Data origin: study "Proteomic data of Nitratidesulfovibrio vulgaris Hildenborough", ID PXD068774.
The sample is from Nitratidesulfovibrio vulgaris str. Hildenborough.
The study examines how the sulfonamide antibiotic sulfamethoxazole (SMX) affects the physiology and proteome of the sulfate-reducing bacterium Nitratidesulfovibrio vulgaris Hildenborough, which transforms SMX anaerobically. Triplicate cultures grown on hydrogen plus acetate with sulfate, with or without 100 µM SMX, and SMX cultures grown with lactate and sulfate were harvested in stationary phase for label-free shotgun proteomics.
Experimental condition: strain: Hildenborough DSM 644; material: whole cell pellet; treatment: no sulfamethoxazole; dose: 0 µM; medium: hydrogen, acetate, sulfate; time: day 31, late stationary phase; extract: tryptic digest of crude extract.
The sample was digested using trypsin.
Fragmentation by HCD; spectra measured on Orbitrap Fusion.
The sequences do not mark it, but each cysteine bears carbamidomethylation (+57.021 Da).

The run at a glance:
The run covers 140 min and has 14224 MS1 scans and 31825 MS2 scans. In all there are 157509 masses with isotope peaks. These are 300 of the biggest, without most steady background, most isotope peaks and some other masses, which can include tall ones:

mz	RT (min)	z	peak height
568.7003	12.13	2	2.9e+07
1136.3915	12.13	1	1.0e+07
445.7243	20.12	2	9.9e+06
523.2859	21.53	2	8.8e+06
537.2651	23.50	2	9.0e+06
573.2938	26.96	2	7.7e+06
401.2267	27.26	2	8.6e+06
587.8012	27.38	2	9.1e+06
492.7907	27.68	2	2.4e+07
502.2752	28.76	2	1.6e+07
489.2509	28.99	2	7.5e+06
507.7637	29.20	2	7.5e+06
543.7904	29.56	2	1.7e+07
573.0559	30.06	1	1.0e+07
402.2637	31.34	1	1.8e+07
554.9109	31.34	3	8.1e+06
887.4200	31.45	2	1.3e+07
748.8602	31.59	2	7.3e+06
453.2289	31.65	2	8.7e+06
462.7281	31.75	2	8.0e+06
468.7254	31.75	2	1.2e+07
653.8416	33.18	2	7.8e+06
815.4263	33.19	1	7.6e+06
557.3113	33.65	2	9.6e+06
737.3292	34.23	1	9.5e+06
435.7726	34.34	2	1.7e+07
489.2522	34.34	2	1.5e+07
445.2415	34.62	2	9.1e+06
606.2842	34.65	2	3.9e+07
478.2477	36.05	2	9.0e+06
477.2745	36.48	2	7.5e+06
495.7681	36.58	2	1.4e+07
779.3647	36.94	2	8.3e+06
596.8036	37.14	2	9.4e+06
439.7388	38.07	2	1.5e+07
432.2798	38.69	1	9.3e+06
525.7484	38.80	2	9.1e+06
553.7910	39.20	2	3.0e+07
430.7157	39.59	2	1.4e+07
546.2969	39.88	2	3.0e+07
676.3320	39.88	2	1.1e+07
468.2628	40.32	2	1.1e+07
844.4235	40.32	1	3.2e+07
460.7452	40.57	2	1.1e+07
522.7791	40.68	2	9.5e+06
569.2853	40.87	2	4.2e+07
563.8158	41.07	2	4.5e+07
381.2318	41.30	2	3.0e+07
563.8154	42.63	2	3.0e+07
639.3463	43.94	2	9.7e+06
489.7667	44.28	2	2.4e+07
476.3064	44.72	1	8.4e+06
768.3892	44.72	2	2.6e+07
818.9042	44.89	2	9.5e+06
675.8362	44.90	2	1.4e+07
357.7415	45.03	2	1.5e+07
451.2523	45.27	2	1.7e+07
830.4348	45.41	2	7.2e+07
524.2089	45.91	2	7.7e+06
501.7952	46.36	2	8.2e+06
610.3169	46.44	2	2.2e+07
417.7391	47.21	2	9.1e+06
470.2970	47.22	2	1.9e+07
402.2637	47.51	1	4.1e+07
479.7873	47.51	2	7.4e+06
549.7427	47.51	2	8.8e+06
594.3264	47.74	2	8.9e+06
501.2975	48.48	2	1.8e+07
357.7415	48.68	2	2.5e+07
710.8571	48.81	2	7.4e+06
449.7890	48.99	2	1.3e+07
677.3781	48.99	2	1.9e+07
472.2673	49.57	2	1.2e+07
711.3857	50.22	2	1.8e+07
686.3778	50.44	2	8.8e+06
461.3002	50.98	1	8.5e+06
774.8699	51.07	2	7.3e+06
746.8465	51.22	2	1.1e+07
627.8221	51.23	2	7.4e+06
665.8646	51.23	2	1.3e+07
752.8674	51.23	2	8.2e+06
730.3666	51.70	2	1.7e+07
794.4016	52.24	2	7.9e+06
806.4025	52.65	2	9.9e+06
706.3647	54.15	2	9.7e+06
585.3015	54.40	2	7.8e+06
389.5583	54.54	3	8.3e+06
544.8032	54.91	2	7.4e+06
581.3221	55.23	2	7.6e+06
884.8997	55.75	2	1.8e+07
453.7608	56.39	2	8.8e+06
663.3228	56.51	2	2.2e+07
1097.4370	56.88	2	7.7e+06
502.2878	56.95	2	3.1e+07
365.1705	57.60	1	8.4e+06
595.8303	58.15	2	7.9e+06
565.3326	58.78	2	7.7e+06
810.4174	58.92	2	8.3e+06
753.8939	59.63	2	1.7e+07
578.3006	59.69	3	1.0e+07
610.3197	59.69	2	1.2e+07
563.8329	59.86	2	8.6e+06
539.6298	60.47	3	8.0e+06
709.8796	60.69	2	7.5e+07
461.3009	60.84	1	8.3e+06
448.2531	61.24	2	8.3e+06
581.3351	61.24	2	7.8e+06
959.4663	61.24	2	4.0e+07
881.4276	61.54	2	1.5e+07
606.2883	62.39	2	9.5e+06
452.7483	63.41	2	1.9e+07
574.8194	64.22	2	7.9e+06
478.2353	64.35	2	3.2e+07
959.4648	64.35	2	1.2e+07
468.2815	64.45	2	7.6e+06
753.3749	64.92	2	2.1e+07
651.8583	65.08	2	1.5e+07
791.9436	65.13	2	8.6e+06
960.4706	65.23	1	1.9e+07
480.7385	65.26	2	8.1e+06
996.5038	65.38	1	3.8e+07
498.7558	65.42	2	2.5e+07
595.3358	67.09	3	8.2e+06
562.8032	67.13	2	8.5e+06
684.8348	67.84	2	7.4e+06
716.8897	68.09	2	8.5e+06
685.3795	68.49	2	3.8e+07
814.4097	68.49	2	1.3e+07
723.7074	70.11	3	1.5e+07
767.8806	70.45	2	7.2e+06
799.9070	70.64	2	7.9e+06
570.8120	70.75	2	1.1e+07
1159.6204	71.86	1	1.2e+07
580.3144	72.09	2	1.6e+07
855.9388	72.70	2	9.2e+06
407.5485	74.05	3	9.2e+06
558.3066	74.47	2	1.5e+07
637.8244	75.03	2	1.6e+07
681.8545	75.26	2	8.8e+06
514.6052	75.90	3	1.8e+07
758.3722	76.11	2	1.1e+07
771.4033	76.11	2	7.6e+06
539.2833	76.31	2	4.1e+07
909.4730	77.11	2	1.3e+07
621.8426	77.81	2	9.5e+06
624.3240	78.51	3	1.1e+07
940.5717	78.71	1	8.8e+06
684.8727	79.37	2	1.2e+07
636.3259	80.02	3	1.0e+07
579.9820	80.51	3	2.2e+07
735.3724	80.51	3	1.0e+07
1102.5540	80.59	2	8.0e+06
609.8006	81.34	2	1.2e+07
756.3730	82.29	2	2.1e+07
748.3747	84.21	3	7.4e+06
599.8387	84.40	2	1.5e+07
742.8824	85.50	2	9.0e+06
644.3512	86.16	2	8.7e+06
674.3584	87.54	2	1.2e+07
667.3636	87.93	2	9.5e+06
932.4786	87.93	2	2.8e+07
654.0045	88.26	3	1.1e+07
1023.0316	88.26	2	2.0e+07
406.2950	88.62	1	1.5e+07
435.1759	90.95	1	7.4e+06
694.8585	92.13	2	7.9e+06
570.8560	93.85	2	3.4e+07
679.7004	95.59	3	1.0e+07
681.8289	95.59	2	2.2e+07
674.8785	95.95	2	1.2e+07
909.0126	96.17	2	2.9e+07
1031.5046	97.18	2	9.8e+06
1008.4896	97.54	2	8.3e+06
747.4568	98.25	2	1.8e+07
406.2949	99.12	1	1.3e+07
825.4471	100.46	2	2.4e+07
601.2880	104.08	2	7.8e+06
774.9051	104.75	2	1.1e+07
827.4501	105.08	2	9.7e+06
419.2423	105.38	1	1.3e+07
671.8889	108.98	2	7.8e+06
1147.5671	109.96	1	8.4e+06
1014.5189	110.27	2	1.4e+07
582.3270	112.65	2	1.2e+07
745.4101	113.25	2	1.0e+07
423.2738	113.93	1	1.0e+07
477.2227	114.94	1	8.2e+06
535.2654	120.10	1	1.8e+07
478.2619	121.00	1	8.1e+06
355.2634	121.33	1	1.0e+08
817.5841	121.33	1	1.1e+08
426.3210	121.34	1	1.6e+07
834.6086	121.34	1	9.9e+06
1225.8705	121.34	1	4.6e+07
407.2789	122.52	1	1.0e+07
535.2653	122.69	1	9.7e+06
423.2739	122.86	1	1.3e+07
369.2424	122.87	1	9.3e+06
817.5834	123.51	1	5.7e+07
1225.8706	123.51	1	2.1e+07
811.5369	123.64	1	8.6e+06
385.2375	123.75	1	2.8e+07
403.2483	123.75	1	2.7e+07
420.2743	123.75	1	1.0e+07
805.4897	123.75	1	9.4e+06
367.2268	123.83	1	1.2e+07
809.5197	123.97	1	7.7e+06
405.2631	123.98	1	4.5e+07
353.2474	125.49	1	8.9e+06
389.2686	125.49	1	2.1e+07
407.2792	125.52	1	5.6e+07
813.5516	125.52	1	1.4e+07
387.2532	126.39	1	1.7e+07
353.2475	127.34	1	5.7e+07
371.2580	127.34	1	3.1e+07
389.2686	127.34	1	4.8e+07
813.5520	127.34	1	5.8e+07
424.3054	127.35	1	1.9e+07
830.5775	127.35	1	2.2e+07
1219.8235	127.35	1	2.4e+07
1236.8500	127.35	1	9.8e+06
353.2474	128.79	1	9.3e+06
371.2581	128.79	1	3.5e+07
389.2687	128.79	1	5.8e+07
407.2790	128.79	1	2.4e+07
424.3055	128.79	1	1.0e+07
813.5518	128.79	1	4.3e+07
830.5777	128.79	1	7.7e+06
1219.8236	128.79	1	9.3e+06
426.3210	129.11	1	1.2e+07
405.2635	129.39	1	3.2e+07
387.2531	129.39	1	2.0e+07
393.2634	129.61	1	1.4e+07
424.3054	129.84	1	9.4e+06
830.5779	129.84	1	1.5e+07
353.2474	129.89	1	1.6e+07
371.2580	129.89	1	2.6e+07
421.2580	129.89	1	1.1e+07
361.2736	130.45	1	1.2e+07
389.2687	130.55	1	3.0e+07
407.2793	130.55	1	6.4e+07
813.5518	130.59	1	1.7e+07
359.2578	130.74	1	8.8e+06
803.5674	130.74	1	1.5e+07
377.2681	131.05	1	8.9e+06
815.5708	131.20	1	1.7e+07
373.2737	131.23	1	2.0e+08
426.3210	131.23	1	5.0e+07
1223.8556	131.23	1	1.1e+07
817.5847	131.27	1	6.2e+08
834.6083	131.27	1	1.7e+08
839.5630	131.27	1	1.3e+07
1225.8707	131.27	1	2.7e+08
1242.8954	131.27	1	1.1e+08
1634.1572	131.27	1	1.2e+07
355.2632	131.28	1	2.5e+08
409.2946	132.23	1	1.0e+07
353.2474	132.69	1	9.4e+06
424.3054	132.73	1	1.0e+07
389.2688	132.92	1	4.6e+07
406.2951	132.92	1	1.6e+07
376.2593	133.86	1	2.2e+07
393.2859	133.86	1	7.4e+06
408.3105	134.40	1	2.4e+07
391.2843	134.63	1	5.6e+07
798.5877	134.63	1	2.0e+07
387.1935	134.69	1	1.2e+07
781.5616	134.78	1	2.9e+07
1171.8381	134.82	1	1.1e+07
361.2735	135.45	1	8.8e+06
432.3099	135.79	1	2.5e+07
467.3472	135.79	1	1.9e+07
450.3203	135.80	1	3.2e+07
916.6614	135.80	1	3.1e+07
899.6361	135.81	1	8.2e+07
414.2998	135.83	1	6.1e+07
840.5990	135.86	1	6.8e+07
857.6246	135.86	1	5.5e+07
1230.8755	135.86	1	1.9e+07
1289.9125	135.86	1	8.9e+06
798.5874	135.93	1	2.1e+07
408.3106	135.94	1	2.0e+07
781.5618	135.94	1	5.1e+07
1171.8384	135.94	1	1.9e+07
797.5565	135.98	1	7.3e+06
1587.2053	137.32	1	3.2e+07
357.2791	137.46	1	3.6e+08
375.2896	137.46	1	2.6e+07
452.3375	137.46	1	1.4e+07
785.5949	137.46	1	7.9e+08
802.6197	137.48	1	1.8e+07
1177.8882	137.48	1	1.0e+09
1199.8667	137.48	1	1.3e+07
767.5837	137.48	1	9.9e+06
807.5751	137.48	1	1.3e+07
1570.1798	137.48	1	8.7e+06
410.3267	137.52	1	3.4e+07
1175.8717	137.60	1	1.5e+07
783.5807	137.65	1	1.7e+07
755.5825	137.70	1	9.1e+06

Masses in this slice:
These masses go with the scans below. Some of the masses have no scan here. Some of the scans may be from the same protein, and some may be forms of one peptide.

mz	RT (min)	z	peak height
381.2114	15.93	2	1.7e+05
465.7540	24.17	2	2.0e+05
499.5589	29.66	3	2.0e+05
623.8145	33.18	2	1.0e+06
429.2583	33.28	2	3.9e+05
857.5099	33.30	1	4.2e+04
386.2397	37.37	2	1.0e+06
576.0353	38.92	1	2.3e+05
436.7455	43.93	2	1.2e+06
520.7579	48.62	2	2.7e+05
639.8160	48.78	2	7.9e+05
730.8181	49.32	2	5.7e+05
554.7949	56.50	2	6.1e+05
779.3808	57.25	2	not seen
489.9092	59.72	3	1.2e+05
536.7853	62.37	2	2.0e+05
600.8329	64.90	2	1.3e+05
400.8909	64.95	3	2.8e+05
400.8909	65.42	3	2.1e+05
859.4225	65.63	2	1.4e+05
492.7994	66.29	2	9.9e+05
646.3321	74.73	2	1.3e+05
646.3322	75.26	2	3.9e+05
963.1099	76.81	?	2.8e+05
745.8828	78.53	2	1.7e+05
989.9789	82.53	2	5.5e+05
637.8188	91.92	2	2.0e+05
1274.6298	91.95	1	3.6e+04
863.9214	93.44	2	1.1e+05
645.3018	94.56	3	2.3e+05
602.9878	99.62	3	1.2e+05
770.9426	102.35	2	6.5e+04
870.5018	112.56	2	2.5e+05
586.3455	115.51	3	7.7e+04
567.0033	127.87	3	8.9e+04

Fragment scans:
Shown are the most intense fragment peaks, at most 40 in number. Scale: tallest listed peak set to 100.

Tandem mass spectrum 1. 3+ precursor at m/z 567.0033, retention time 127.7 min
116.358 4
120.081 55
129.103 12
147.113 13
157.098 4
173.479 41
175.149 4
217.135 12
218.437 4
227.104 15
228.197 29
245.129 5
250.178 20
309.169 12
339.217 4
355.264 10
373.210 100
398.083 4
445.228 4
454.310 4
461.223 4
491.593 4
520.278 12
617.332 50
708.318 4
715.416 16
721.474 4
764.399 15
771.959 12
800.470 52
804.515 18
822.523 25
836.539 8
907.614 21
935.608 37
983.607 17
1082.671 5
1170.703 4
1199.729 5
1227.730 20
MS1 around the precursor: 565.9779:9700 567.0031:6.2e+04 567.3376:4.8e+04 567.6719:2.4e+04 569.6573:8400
Explained peaks:
147.113,y1+
373.210,y3+
520.278,y4+
617.332,y5+
309.169,y5++
764.399,y6+
715.416,y12++
771.959,y13++
800.470,y14++
157.098,b2+
721.474,b7+
822.523,b8+
935.608,b9+
1082.671,b10+
804.515,b8-H2O+
129.103,a2+
907.614,a9+
217.135,int FP-CO
227.104,int PE
245.129,int FP
120.081,Imm-F
Leading candidate: VGLVRPVTLFPFPEK (99%)
Source protein: Pyruvate flavodoxin/ferredoxin oxidoreductase, thiamine diP-binding domain protein (DVU_3349, Q725S5)

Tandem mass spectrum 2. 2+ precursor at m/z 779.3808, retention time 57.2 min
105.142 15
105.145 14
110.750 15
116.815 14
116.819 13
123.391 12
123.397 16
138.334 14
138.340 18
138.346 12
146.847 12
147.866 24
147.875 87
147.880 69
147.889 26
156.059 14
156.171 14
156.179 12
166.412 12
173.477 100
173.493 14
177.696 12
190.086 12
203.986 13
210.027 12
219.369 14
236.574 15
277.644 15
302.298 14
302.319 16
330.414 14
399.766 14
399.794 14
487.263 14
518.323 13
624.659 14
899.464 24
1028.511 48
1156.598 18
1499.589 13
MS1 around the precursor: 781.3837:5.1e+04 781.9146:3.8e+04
Explained peaks:
899.464,y7+
1028.511,y8+
1156.598,y9+
Leading candidate: DASQKEYVDALYR (90%)
Source protein: Chemotaxis protein CheA (cheA-3, Q72AC5)

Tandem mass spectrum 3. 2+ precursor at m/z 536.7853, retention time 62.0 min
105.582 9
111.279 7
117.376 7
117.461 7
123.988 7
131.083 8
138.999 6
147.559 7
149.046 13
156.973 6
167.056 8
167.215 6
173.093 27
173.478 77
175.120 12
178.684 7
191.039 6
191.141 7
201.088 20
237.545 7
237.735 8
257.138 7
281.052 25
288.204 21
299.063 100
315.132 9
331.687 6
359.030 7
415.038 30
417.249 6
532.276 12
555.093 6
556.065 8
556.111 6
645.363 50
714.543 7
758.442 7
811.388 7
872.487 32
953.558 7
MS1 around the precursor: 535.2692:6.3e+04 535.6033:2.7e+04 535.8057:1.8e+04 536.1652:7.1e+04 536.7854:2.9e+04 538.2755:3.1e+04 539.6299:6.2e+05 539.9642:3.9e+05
Explained peaks:
175.120,y1+
288.204,y2+
417.249,y3+
532.276,y4+
645.363,y5+
758.442,y6+
872.487,y7+
201.088,b2+
315.132,b3+
173.093,a2+
Leading candidate: AENILDELR (99%)
Source protein: Chemotaxis protein CheA (cheA-3, Q72AC5)

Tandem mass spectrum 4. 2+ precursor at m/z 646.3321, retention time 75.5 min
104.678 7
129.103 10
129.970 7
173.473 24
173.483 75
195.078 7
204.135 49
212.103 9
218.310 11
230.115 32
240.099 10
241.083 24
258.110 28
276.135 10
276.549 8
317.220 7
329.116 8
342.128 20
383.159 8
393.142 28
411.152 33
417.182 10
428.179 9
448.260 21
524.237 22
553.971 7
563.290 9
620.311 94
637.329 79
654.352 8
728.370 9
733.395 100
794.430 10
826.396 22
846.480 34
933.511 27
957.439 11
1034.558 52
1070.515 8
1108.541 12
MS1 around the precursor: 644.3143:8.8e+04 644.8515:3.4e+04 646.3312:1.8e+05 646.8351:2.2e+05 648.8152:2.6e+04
Explained peaks:
204.135,y2+
317.220,y3+
448.260,y4+
563.290,y5+
620.311,y6+
733.395,y7+
846.480,y8+
933.511,y9+
1034.558,y10+
258.110,b2+
129.103,y1-H2O+
240.099,b2-H2O+
241.083,b2-NH3+
342.128,b3-NH3+
428.179,b4-H2O+
654.352,b6-H2O+
826.396,b8-H2O+
957.439,b9-H2O+
1070.515,b10-H2O+
230.115,a2+
637.329,precursor-H2O++
417.182,int IGDM
Leading candidate: QETSIIGDMLGK (99%)
Source protein: Chemotaxis protein CheA (cheA-3, Q72AC5)

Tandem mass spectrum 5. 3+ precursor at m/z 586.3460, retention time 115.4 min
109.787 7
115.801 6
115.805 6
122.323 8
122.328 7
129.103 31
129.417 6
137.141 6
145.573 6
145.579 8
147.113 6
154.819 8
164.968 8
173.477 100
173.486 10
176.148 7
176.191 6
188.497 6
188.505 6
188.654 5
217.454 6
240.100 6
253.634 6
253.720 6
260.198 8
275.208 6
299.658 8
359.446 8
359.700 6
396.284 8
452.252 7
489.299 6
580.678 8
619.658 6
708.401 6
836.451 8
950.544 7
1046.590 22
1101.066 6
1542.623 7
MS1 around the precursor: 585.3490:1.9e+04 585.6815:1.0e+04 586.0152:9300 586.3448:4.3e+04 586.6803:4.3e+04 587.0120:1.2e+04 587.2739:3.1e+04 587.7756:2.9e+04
Explained peaks:
147.113,y1+
260.198,y2+
708.401,y6+
836.451,y8+
1046.590,y10+
129.103,y1-H2O+
240.100,b2-H2O+
452.252,b4-H2O+
Leading candidate: QEIVIKPLGAYLGDLK (90%)
Source protein: Chemotaxis protein CheA (cheA-3, Q72AC5)

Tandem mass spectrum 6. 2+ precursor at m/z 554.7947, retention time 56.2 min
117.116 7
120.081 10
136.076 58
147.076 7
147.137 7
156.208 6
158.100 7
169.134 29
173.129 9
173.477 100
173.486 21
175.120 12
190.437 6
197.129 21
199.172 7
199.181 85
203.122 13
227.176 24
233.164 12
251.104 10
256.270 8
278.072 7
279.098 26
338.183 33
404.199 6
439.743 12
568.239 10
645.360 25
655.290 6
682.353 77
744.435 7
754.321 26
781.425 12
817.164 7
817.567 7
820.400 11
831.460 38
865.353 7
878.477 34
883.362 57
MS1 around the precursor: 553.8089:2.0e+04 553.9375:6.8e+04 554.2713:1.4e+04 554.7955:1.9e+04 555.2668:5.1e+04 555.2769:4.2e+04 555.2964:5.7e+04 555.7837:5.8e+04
Explained peaks:
175.120,y1+
682.353,y6+
781.425,y7+
878.477,y8+
439.743,y8++
203.122,a2+
120.081,Imm-F
Leading candidate: MVPVSSVFSR (90%)
Source protein: Chemotaxis protein CheA (cheA-3, Q72AC5)

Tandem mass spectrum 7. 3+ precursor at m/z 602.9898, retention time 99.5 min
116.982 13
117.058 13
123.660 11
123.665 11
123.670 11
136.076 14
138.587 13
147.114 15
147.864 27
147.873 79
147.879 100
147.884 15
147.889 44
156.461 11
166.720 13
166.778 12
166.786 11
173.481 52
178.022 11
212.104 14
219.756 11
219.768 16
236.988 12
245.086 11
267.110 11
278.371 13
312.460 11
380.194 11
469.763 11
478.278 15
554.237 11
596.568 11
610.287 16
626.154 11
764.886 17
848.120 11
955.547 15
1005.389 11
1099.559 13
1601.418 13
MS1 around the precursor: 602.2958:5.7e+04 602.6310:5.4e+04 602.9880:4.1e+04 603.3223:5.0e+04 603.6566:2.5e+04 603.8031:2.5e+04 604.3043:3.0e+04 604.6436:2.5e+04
Explained peaks:
147.114,y1+
955.547,y8+
478.278,y8++
267.110,b2+
380.194,b3+
610.287,b5+
469.763,y8-NH3++
Leading candidate: EHLETIEPNLLELEK (90%)
Source protein: Chemotaxis protein CheA (cheA-3, Q72AC5)

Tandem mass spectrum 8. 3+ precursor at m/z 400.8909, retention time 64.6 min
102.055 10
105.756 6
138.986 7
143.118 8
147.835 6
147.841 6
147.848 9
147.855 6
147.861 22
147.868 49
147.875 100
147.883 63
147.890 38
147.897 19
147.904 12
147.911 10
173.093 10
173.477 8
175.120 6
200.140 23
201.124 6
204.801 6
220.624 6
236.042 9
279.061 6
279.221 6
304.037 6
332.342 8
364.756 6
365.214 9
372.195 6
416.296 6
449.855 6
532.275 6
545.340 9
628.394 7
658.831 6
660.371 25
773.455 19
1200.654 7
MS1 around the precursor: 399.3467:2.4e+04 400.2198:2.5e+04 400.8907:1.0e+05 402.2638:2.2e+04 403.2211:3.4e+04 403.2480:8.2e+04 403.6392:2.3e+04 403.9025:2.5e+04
Against scan 3, the neutral mass is about 128.09 Da heavier. Moved by the same mass: scan 3's y2+ to 416.296 (y3+ here), y3+ to 545.340 (y4+ here), y4+ to 660.371 (y5+ here), y5+ to 773.455 (y6+ here).
Explained peaks:
416.296,y3+
545.340,y4+
660.371,y5+
773.455,y6+
200.140,y3-NH3++
173.093,a2+
1200.654,precursor+
102.055,Imm-E
Leading candidate: AENILDELRK (90%)
Source protein: Chemotaxis protein CheA (cheA-3, Q72AC5)

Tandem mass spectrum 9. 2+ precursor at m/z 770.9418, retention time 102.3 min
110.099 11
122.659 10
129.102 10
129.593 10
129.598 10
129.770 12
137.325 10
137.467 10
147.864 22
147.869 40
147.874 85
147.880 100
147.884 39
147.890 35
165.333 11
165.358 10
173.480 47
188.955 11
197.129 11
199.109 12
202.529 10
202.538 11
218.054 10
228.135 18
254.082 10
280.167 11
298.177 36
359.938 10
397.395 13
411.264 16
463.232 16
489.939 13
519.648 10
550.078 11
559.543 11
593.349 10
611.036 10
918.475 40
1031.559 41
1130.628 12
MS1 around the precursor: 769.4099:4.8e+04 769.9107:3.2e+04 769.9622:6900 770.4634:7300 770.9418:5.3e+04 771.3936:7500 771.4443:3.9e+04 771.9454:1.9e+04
Explained peaks:
463.232,y4+
918.475,y9+
1031.559,y10+
1130.628,y11+
199.109,b2+
298.177,b3+
411.264,b4+
129.102,y1-H2O+
280.167,b3-H2O+
Leading candidate: TPVLVLGDAIVGQMK (90%)
Source protein: Pyruvate flavodoxin/ferredoxin oxidoreductase, thiamine diP-binding domain protein (DVU_3349, Q725S5)

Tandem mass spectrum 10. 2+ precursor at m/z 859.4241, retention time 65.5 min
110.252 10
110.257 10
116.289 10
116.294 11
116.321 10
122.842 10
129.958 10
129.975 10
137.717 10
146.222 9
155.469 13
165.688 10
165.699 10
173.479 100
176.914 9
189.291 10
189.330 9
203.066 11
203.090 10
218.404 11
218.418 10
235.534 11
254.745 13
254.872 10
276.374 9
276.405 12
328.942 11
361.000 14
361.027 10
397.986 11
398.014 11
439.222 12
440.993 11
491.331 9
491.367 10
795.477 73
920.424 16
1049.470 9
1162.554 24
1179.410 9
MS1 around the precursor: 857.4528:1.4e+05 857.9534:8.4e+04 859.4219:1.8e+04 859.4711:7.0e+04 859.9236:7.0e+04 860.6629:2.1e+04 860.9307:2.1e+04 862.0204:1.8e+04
Explained peaks:
920.424,y8+
1049.470,y9+
1162.554,y10+
439.222,b4-H2O+
Leading candidate: EVDLVLEGEETELDK (60%)
Source protein: Chemotaxis protein CheA (cheA-3, Q72AC5), if the peptide is right

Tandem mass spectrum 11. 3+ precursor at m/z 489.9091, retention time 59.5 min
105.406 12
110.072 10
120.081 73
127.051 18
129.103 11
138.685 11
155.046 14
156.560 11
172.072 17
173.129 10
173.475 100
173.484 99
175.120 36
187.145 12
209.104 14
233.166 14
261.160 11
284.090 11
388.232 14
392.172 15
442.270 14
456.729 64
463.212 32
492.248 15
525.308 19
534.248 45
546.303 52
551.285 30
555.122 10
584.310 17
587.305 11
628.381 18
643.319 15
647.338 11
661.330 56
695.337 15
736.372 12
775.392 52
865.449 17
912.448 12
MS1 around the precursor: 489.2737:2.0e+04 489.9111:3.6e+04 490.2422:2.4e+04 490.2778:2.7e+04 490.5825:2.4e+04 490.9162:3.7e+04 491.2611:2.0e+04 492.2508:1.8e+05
Explained peaks:
175.120,y1+
392.172,y3+
463.212,y4+
534.248,y5+
647.338,y6+
775.392,y8+
912.448,y9+
456.729,y9++
492.248,y10++
584.310,y12++
172.072,b2+
155.046,b2-NH3+
284.090,b3-NH3+
110.072,Imm-H
Leading candidate: GNEAIAHGALAAGCR (99%)
Source protein: Pyruvate flavodoxin/ferredoxin oxidoreductase, thiamine diP-binding domain protein (DVU_3349, Q725S5)
Probably co-isolated: KLEAM[Oxidation]FADGTVNR/3 at m/z 489.91, with y3+ 388.232, b4+ 442.270, y5+ 546.303, y6+ 661.330, b6+ 736.372

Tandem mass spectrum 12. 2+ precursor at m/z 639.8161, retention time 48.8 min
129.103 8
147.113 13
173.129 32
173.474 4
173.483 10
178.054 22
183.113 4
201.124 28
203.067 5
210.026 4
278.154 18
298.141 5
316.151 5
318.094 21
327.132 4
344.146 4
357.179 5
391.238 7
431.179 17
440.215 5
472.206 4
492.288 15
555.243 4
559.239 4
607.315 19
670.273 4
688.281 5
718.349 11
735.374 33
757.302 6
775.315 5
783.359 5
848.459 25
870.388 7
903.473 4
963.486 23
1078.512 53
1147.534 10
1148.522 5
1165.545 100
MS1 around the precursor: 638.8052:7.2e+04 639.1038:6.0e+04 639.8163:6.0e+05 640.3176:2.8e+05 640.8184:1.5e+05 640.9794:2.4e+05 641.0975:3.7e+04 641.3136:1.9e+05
Explained peaks:
147.113,y1+
278.154,y2+
391.238,y3+
492.288,y4+
607.315,y5+
735.374,y6+
848.459,y7+
963.486,y8+
1078.512,y9+
1165.545,y10+
201.124,b2+
316.151,b3+
431.179,b4+
129.103,y1-H2O+
718.349,y6-NH3+
1147.534,y10-H2O+
1148.522,y10-NH3+
183.113,b2-H2O+
298.141,b3-H2O+
870.388,b8-H2O+
173.129,a2+
203.067,int SD
318.094,int SDD
344.146,int DDL
357.179,int DLQ
472.206,int DDLQ
Leading candidate: ISDDLQDTIMK (99%)
Source protein: Chemotaxis protein CheA (cheA-3, Q72AC5)

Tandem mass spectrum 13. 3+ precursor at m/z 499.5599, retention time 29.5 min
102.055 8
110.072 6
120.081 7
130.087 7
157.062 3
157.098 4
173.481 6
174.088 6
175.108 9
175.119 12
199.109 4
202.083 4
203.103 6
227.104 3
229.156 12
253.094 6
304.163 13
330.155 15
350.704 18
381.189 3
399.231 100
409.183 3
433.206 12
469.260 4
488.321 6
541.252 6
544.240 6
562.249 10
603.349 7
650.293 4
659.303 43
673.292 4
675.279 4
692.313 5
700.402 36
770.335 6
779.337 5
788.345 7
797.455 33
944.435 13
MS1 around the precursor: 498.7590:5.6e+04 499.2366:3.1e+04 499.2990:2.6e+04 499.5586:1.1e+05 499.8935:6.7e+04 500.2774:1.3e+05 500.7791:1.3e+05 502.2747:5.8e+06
Explained peaks:
175.119,y1+
304.163,y2+
433.206,y3+
562.249,y4+
659.303,y5+
330.155,y5++
788.345,y6+
944.435,y8+
541.252,y9++
202.083,b2+
544.240,y4-H2O+
770.335,y6-H2O+
174.088,a2+
409.183,int VDHG
102.055,Imm-E
110.072,Imm-H
Leading candidate: NSVDHGVEPEEER (99%)
Source protein: Chemotaxis protein CheA (cheA-3, Q72AC5)

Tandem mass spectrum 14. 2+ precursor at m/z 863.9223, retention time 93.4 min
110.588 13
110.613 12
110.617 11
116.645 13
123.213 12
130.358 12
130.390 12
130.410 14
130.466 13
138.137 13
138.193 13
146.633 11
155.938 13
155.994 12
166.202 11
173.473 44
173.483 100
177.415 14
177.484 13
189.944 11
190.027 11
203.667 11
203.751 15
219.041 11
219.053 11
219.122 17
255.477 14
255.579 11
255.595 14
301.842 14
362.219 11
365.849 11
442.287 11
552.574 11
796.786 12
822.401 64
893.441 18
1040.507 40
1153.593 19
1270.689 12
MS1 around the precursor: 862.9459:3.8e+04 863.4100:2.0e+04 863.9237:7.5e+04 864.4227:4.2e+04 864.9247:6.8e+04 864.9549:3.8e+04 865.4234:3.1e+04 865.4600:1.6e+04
Explained peaks:
822.401,y8+
893.441,y9+
1040.507,y10+
1153.593,y11+
Leading candidate: EAMELIFAPGFSSAEK (90%)
Source protein: Chemotaxis protein CheA (cheA-3, Q72AC5)

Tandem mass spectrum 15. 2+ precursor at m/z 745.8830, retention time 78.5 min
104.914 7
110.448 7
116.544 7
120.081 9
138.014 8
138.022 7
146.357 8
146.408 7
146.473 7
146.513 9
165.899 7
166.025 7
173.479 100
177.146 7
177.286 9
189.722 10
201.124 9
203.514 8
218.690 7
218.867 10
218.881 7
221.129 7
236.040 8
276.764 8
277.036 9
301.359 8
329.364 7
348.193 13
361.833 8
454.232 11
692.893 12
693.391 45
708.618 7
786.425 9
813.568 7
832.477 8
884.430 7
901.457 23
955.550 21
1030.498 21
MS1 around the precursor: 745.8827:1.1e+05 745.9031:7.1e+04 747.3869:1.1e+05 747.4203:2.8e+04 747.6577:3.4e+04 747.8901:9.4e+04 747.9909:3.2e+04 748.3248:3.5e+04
Explained peaks:
786.425,y8+
901.457,y9+
1030.498,y10+
201.124,b2+
348.193,b3+
884.430,y9-NH3+
120.081,Imm-F
Leading candidate: SLFLEDGALAGQNR (90%)
Source protein: Pyruvate flavodoxin/ferredoxin oxidoreductase, thiamine diP-binding domain protein (DVU_3349, Q725S5)

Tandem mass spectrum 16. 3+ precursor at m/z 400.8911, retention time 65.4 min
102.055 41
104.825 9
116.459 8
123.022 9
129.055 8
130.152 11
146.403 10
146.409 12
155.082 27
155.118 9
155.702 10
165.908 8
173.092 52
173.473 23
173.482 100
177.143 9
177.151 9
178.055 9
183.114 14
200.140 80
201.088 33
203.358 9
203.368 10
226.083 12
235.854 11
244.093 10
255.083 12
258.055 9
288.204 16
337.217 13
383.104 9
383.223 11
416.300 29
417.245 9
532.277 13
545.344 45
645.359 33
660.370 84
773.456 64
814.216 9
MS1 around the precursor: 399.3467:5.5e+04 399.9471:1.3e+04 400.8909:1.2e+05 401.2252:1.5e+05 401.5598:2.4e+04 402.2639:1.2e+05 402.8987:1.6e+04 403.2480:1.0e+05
Same precursor as scan 8. Recurring here: that scan's y3+, y4+, y5+ and y6+.
Explained peaks:
416.300,y3+
545.344,y4+
660.370,y5+
773.456,y6+
201.088,b2+
200.140,y3-NH3++
173.092,a2+
226.083,int EN-H2O
244.093,int EN
102.055,Imm-E
Leading candidate: AENILDELRK (99%)
Source protein: Chemotaxis protein CheA (cheA-3, Q72AC5)

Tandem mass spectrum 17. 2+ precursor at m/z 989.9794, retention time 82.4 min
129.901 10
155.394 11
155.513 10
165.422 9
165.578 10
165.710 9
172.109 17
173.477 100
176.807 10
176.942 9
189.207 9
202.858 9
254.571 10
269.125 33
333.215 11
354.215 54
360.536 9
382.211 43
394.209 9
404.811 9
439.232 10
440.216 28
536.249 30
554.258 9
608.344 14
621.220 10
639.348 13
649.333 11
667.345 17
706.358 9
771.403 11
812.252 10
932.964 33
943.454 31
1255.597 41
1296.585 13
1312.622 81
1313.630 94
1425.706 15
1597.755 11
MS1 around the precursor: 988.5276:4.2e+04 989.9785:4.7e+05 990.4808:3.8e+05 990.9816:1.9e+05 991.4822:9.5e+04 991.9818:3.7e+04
Explained peaks:
333.215,y3+
608.344,y5+
771.403,y6+
943.454,y8+
1255.597,y11+
1312.622,y12+
1425.706,y13+
1597.755,y15+
932.964,y18++
269.125,b4+
382.211,b5+
439.232,b6+
554.258,b7+
667.345,b8+
536.249,b7-H2O+
649.333,b8-H2O+
706.358,b9-H2O+
354.215,a5+
639.348,a8+
440.216,int PGLGD
1313.630,y12+ isotope
Leading candidate: GGPGLGDIGPSQGDYFQSVK (99%)
Source protein: Pyruvate flavodoxin/ferredoxin oxidoreductase, thiamine diP-binding domain protein (DVU_3349, Q725S5)

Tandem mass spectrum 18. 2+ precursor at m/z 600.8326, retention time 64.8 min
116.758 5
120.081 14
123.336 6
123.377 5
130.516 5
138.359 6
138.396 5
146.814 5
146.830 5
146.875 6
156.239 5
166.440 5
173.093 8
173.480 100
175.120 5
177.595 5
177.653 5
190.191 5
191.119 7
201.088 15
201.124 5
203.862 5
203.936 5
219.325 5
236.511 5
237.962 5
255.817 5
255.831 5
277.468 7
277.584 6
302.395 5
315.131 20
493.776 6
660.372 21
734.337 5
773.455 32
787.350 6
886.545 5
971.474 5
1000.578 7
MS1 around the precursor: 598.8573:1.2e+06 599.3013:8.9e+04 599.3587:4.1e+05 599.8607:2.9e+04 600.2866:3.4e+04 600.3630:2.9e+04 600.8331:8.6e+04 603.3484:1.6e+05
Same neutral mass as scan 16, at another charge. The peaks in common include that scan's b2+, y5+ and y6+.
Explained peaks:
660.372,y5+
773.455,y6+
886.545,y7+
1000.578,y8+
201.088,b2+
315.131,b3+
173.093,a2+
Leading candidate: AENILDELRK (90%)
Source protein: Chemotaxis protein CheA (cheA-3, Q72AC5)

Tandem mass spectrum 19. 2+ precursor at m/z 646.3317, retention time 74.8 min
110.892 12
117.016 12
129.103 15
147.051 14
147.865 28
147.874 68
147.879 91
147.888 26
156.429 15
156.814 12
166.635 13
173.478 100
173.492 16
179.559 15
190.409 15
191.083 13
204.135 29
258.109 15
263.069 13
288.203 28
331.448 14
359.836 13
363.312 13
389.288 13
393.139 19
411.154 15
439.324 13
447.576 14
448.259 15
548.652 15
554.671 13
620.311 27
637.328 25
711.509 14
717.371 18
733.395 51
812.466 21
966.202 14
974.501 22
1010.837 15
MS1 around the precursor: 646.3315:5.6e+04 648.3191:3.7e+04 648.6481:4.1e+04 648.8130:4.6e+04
Same precursor as scan 4. Recurring here: scan 4's b2+, y2+, y4+, y6+ and y7+.
Explained peaks:
204.135,y2+
448.259,y4+
620.311,y6+
733.395,y7+
258.109,b2+
129.103,y1-H2O+
637.328,precursor-H2O++
Leading candidate: QETSIIGDMLGK (90%)
Source protein: Chemotaxis protein CheA (cheA-3, Q72AC5)

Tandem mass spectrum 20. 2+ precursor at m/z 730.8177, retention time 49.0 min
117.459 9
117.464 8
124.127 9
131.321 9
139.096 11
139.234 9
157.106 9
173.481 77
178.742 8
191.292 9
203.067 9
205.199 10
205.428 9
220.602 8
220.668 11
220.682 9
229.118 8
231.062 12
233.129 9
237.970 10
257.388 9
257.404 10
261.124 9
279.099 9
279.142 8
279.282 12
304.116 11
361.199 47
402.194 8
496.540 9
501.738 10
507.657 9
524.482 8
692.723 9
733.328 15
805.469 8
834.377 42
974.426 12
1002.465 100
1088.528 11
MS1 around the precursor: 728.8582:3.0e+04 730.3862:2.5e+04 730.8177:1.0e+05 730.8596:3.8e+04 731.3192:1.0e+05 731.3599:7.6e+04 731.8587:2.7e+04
Explained peaks:
361.199,y2+
733.328,y6+
834.377,y7+
1002.465,y9+
501.738,y9++
231.062,b2+
203.067,a2+
Leading candidate: DDLDPATEGADWR (90%)
Source protein: Pyruvate flavodoxin/ferredoxin oxidoreductase, thiamine diP-binding domain protein (DVU_3349, Q725S5)

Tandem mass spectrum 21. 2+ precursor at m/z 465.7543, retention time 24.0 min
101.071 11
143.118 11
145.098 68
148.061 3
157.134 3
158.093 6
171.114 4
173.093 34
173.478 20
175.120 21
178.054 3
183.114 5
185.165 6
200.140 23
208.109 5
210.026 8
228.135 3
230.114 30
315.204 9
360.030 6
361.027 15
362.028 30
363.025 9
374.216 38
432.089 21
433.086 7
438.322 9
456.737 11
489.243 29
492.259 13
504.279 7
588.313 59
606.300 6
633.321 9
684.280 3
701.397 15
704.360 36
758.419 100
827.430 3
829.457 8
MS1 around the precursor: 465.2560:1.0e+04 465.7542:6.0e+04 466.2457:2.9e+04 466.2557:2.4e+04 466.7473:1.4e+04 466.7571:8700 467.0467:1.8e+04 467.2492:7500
Explained peaks:
175.120,y1+
374.216,y3+
489.243,y4+
588.313,y5+
701.397,y6+
758.419,y7+
829.457,y8+
173.093,b2+
230.114,b3+
158.093,y1-NH3+
145.098,a2+
143.118,int GL-CO
171.114,int GL
101.071,Imm-Q
Leading candidate: TAGLVDQAR (99%)
Source protein: Chemotaxis protein CheA (cheA-3, Q72AC5)

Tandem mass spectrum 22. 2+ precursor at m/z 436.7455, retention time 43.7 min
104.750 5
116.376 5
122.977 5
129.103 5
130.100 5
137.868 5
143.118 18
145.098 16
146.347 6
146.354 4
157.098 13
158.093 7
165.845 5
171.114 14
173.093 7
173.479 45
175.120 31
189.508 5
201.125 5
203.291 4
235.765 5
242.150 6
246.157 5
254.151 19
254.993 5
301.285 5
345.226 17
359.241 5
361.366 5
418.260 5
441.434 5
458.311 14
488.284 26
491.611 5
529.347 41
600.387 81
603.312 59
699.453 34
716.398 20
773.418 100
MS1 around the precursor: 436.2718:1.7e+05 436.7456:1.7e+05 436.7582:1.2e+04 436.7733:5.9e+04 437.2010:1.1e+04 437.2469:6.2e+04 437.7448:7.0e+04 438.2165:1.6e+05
Explained peaks:
175.120,y1+
246.157,y2+
359.241,y3+
488.284,y4+
603.312,y5+
716.398,y6+
773.418,y7+
157.098,b2+
158.093,y1-NH3+
129.103,a2+
143.118,int GL-CO
171.114,int GL
Leading candidate: VGLDELAR (99%)
Source protein: Chemotaxis protein CheA (cheA-3, Q72AC5)
Probably co-isolated: ATVAALGLR/2 at m/z 436.27, with b2+ 173.093, y3+ 345.226, y4+ 458.311, y5+ 529.347, y6+ 600.387, y7+ 699.453

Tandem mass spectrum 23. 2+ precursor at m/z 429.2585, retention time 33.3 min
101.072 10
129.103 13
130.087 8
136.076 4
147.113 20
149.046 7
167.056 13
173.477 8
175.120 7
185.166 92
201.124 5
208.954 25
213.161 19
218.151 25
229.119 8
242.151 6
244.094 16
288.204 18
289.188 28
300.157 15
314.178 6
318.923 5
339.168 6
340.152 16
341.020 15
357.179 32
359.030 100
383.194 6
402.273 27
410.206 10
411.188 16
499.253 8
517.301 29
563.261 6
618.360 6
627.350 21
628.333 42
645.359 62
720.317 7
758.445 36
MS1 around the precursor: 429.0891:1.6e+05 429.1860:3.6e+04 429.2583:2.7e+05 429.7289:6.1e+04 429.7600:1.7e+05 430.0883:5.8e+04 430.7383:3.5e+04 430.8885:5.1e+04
Explained peaks:
147.113,y1+
218.151,y2+
289.188,y3+
402.273,y4+
517.301,y5+
645.359,y6+
758.445,y7+
213.161,b2+
129.103,y1-H2O+
130.087,y1-NH3+
201.124,y2-NH3+
627.350,y6-H2O+
628.333,y6-NH3+
314.178,y6-H2O++
185.166,a2+
229.119,int DL
242.151,int LQ
244.094,int QD
300.157,int DLA
357.179,int LQD
101.072,Imm-Q
Leading candidate: VLQDLAAK (99%)
Source protein: Pyruvate flavodoxin/ferredoxin oxidoreductase, thiamine diP-binding domain protein (DVU_3349, Q725S5)

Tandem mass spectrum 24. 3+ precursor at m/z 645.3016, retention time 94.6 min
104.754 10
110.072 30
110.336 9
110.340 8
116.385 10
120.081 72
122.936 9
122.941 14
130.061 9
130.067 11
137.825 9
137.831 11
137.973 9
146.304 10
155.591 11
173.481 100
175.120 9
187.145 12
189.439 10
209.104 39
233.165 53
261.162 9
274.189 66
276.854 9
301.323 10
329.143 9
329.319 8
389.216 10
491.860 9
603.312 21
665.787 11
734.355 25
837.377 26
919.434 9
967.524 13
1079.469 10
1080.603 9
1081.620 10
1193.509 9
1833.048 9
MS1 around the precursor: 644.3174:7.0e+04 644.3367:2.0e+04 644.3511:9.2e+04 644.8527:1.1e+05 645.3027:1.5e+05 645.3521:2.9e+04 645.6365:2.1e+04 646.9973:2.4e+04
Explained peaks:
175.120,y1+
274.189,y2+
389.216,y3+
603.312,y5+
734.355,y6+
919.434,y8+
1079.469,y9+
1193.509,y10+
665.787,y11++
837.377,y14++
261.162,b2+
233.165,a2+
110.072,Imm-H
120.081,Imm-F
Leading candidate: FLTIEHNCGQMVDDVR (99%)
Source protein: Pyruvate flavodoxin/ferredoxin oxidoreductase, thiamine diP-binding domain protein (DVU_3349, Q725S5)

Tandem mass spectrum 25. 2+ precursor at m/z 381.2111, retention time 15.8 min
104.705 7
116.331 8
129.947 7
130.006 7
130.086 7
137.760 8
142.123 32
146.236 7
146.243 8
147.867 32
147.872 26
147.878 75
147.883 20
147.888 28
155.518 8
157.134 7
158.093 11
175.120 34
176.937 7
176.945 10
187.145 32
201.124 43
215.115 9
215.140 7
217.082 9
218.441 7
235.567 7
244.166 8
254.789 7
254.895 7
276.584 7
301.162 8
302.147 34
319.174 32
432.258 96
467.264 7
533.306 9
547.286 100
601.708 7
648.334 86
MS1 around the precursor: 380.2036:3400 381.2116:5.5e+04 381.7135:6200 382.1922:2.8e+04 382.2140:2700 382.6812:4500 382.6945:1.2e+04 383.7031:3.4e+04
Explained peaks:
175.120,y1+
319.174,y3+
432.258,y4+
547.286,y5+
648.334,y6+
215.140,b2+
158.093,y1-NH3+
215.115,y2-NH3+
301.162,y3-H2O+
302.147,y3-NH3+
187.145,a2+
201.124,int IS
217.082,int TD
Leading candidate: ITDISGR (99%)
Source protein: Chemotaxis protein CheA (cheA-3, Q72AC5)

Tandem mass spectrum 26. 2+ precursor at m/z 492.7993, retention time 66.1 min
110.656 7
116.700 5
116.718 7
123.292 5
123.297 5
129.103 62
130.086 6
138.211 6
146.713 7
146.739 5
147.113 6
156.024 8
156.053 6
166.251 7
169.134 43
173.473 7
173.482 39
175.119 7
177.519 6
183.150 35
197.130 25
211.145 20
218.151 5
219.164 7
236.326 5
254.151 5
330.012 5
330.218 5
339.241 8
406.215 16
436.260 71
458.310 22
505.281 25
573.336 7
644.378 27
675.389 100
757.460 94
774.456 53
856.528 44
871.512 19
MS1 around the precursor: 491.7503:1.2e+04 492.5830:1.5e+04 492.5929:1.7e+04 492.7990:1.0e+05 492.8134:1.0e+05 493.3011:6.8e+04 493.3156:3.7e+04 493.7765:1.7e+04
Explained peaks:
147.113,y1+
218.151,y2+
406.215,y4+
505.281,y5+
675.389,y7+
774.456,y8+
871.512,y9+
436.260,y9++
211.145,b2+
129.103,y1-H2O+
130.086,y1-NH3+
183.150,a2+
169.134,int PV-CO
197.130,int PV
254.151,int PVG
Leading candidate: LPVGIVGMAK (99%)
Source protein: Chemotaxis protein CheA (cheA-3, Q72AC5)
Probably co-isolated: KVLADLAVR/2 at m/z 492.81, with y1+ 175.119, y4+ 458.310, y5+ 573.336, y6+ 644.378, y7+ 757.460, y8+ 856.528

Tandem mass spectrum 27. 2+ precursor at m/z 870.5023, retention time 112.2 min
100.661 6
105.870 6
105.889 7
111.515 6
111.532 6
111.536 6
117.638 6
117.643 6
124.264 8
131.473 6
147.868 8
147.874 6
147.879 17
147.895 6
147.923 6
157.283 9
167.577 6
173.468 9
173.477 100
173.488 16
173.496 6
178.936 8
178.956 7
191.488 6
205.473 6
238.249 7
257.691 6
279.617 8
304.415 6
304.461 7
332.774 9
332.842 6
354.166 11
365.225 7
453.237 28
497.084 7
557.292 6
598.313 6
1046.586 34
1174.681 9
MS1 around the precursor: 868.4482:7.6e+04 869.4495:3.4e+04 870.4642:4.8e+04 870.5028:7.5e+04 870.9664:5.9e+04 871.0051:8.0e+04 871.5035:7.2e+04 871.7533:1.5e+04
Explained peaks:
1046.586,y10+
1174.681,y11+
354.166,b3+
453.237,b4+
Leading candidate: [Gln->pyro-Glu]-QEIVIKPLGAYLGDLK (90%)
Source protein: Chemotaxis protein CheA (cheA-3, Q72AC5)

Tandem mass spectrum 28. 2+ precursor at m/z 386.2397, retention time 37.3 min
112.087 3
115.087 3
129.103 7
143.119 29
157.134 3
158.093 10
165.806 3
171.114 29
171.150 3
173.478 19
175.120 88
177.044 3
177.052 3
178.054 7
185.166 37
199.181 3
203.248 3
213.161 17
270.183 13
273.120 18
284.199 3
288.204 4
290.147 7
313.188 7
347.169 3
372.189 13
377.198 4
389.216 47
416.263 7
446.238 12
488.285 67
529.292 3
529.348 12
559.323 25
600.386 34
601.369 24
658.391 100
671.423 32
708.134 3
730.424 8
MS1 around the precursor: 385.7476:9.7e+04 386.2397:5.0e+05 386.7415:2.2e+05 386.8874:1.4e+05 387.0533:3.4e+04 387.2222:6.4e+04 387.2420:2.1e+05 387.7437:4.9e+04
Explained peaks:
175.120,y1+
290.147,y2+
389.216,y3+
488.285,y4+
601.369,y5+
658.391,y6+
171.114,b2+
284.199,b3+
158.093,y1-NH3+
273.120,y2-NH3+
372.189,y3-NH3+
143.119,a2+
185.166,int LV-CO
213.161,int LV
270.183,int GLV
112.087,Imm-R-NH3
Leading candidate: LGLVVDR (99%)
Source protein: Chemotaxis protein CheA (cheA-3, Q72AC5)

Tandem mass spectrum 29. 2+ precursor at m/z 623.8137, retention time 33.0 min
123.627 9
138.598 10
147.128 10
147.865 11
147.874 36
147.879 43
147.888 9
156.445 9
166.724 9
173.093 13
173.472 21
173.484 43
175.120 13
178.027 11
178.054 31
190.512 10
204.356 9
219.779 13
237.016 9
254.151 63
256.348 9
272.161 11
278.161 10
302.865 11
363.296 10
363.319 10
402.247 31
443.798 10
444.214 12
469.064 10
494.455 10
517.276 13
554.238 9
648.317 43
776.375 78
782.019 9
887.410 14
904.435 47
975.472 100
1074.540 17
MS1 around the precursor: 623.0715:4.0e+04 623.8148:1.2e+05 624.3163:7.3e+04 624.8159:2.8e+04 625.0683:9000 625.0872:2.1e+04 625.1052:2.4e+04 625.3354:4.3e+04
Explained peaks:
175.120,y1+
402.247,y3+
517.276,y4+
648.317,y5+
776.375,y6+
904.435,y7+
975.472,y8+
1074.540,y9+
173.093,b2+
272.161,b3+
887.410,y7-NH3+
254.151,b3-H2O+
Leading candidate: ATVAQQMDNIR (99%)
Source protein: Chemotaxis protein CheA (cheA-3, Q72AC5)

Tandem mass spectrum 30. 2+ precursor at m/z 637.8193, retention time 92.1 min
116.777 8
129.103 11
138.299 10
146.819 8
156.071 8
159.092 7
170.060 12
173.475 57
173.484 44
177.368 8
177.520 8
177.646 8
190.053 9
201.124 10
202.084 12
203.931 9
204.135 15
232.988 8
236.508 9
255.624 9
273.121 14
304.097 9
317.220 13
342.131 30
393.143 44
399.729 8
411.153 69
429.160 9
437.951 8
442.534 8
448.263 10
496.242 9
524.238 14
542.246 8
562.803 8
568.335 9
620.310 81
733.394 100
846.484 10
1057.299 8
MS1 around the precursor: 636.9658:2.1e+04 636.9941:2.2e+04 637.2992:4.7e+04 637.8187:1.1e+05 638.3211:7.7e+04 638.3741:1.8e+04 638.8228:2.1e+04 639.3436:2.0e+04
Relative to scan 19, the neutral mass is about 17.02 Da lighter. The peaks in common include that scan's y2+, y4+, y6+ and y7+.
Explained peaks:
204.135,y2+
317.220,y3+
448.263,y4+
620.310,y6+
733.394,y7+
846.484,y8+
342.131,b3+
429.160,b4+
542.246,b5+
129.103,y1-H2O+
411.153,b4-H2O+
524.238,b5-H2O+
201.124,int SI
304.097,int GDM
Leading candidate: [Gln->pyro-Glu]-QETSIIGDMLGK (99%)
Source protein: Chemotaxis protein CheA (cheA-3, Q72AC5)

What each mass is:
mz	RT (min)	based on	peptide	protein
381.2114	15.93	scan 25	ITDISGR	cheA-3
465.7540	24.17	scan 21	TAGLVDQAR	cheA-3
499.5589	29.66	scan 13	NSVDHGVEPEEER	cheA-3
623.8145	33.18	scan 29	ATVAQQMDNIR	cheA-3
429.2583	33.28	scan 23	VLQDLAAK	Pyruvate flavodoxin/ferredoxin oxidoreductase, thiamine diP-binding domain protein (Q725S5)
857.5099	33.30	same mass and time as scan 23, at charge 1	VLQDLAAK	Pyruvate flavodoxin/ferredoxin oxidoreductase, thiamine diP-binding domain protein (Q725S5)
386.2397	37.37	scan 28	LGLVVDR	cheA-3
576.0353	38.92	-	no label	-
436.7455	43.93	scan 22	VGLDELAR	cheA-3
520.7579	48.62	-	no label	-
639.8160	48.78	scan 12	ISDDLQDTIMK	cheA-3
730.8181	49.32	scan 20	DDLDPATEGADWR	Pyruvate flavodoxin/ferredoxin oxidoreductase, thiamine diP-binding domain protein (Q725S5)
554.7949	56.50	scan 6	MVPVSSVFSR	cheA-3
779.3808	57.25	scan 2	DASQKEYVDALYR	cheA-3
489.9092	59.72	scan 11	GNEAIAHGALAAGCR	Pyruvate flavodoxin/ferredoxin oxidoreductase, thiamine diP-binding domain protein (Q725S5)
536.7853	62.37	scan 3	AENILDELR	cheA-3
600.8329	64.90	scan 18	AENILDELRK	cheA-3
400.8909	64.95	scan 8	AENILDELRK	cheA-3
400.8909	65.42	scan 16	AENILDELRK	cheA-3
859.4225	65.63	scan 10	EVDLVLEGEETELDK (uncertain)	cheA-3, if the peptide is right
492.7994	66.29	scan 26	LPVGIVGMAK	cheA-3
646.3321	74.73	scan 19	QETSIIGDMLGK	cheA-3
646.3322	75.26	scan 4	QETSIIGDMLGK	cheA-3
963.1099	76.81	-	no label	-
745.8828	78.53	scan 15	SLFLEDGALAGQNR	Pyruvate flavodoxin/ferredoxin oxidoreductase, thiamine diP-binding domain protein (Q725S5)
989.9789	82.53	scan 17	GGPGLGDIGPSQGDYFQSVK	Pyruvate flavodoxin/ferredoxin oxidoreductase, thiamine diP-binding domain protein (Q725S5)
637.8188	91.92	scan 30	[Gln->pyro-Glu]-QETSIIGDMLGK	cheA-3
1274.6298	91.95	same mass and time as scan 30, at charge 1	[Gln->pyro-Glu]-QETSIIGDMLGK	cheA-3
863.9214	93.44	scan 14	EAMELIFAPGFSSAEK	cheA-3
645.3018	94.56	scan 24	FLTIEHNCGQMVDDVR	Pyruvate flavodoxin/ferredoxin oxidoreductase, thiamine diP-binding domain protein (Q725S5)
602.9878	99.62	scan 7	EHLETIEPNLLELEK	cheA-3
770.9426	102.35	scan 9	TPVLVLGDAIVGQMK	Pyruvate flavodoxin/ferredoxin oxidoreductase, thiamine diP-binding domain protein (Q725S5)
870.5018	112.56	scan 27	[Gln->pyro-Glu]-QEIVIKPLGAYLGDLK	cheA-3
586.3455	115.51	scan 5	QEIVIKPLGAYLGDLK	cheA-3
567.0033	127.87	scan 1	VGLVRPVTLFPFPEK	Pyruvate flavodoxin/ferredoxin oxidoreductase, thiamine diP-binding domain protein (Q725S5)

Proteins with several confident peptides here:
- Scans 1, 9, 11, 15, 17, 20, 23 and 24: 8 peptides of Pyruvate flavodoxin/ferredoxin oxidoreductase, thiamine diP-binding domain protein (DVU_3349, Q725S5). These scans cover residues 13-27, 112-131, 167-181, 190-202, 216-229, 280-302 and 306-321 of its 357 residues.
- Scans 2, 3, 4, 5, 6, 7, 8, 12, 13, 14, 16, 18, 19, 21, 22, 25, 26, 27, 28, 29 and 30: 16 peptides of Chemotaxis protein CheA (cheA-3, Q72AC5). These scans cover residues 20-34, 71-80, 373-382, 440-471, 495-503, 518-529, 752-762, 765-774, 819-831, 891-913, 1032-1038 and 1043-1058 of its 1089 residues. Scan 10 may belong here too.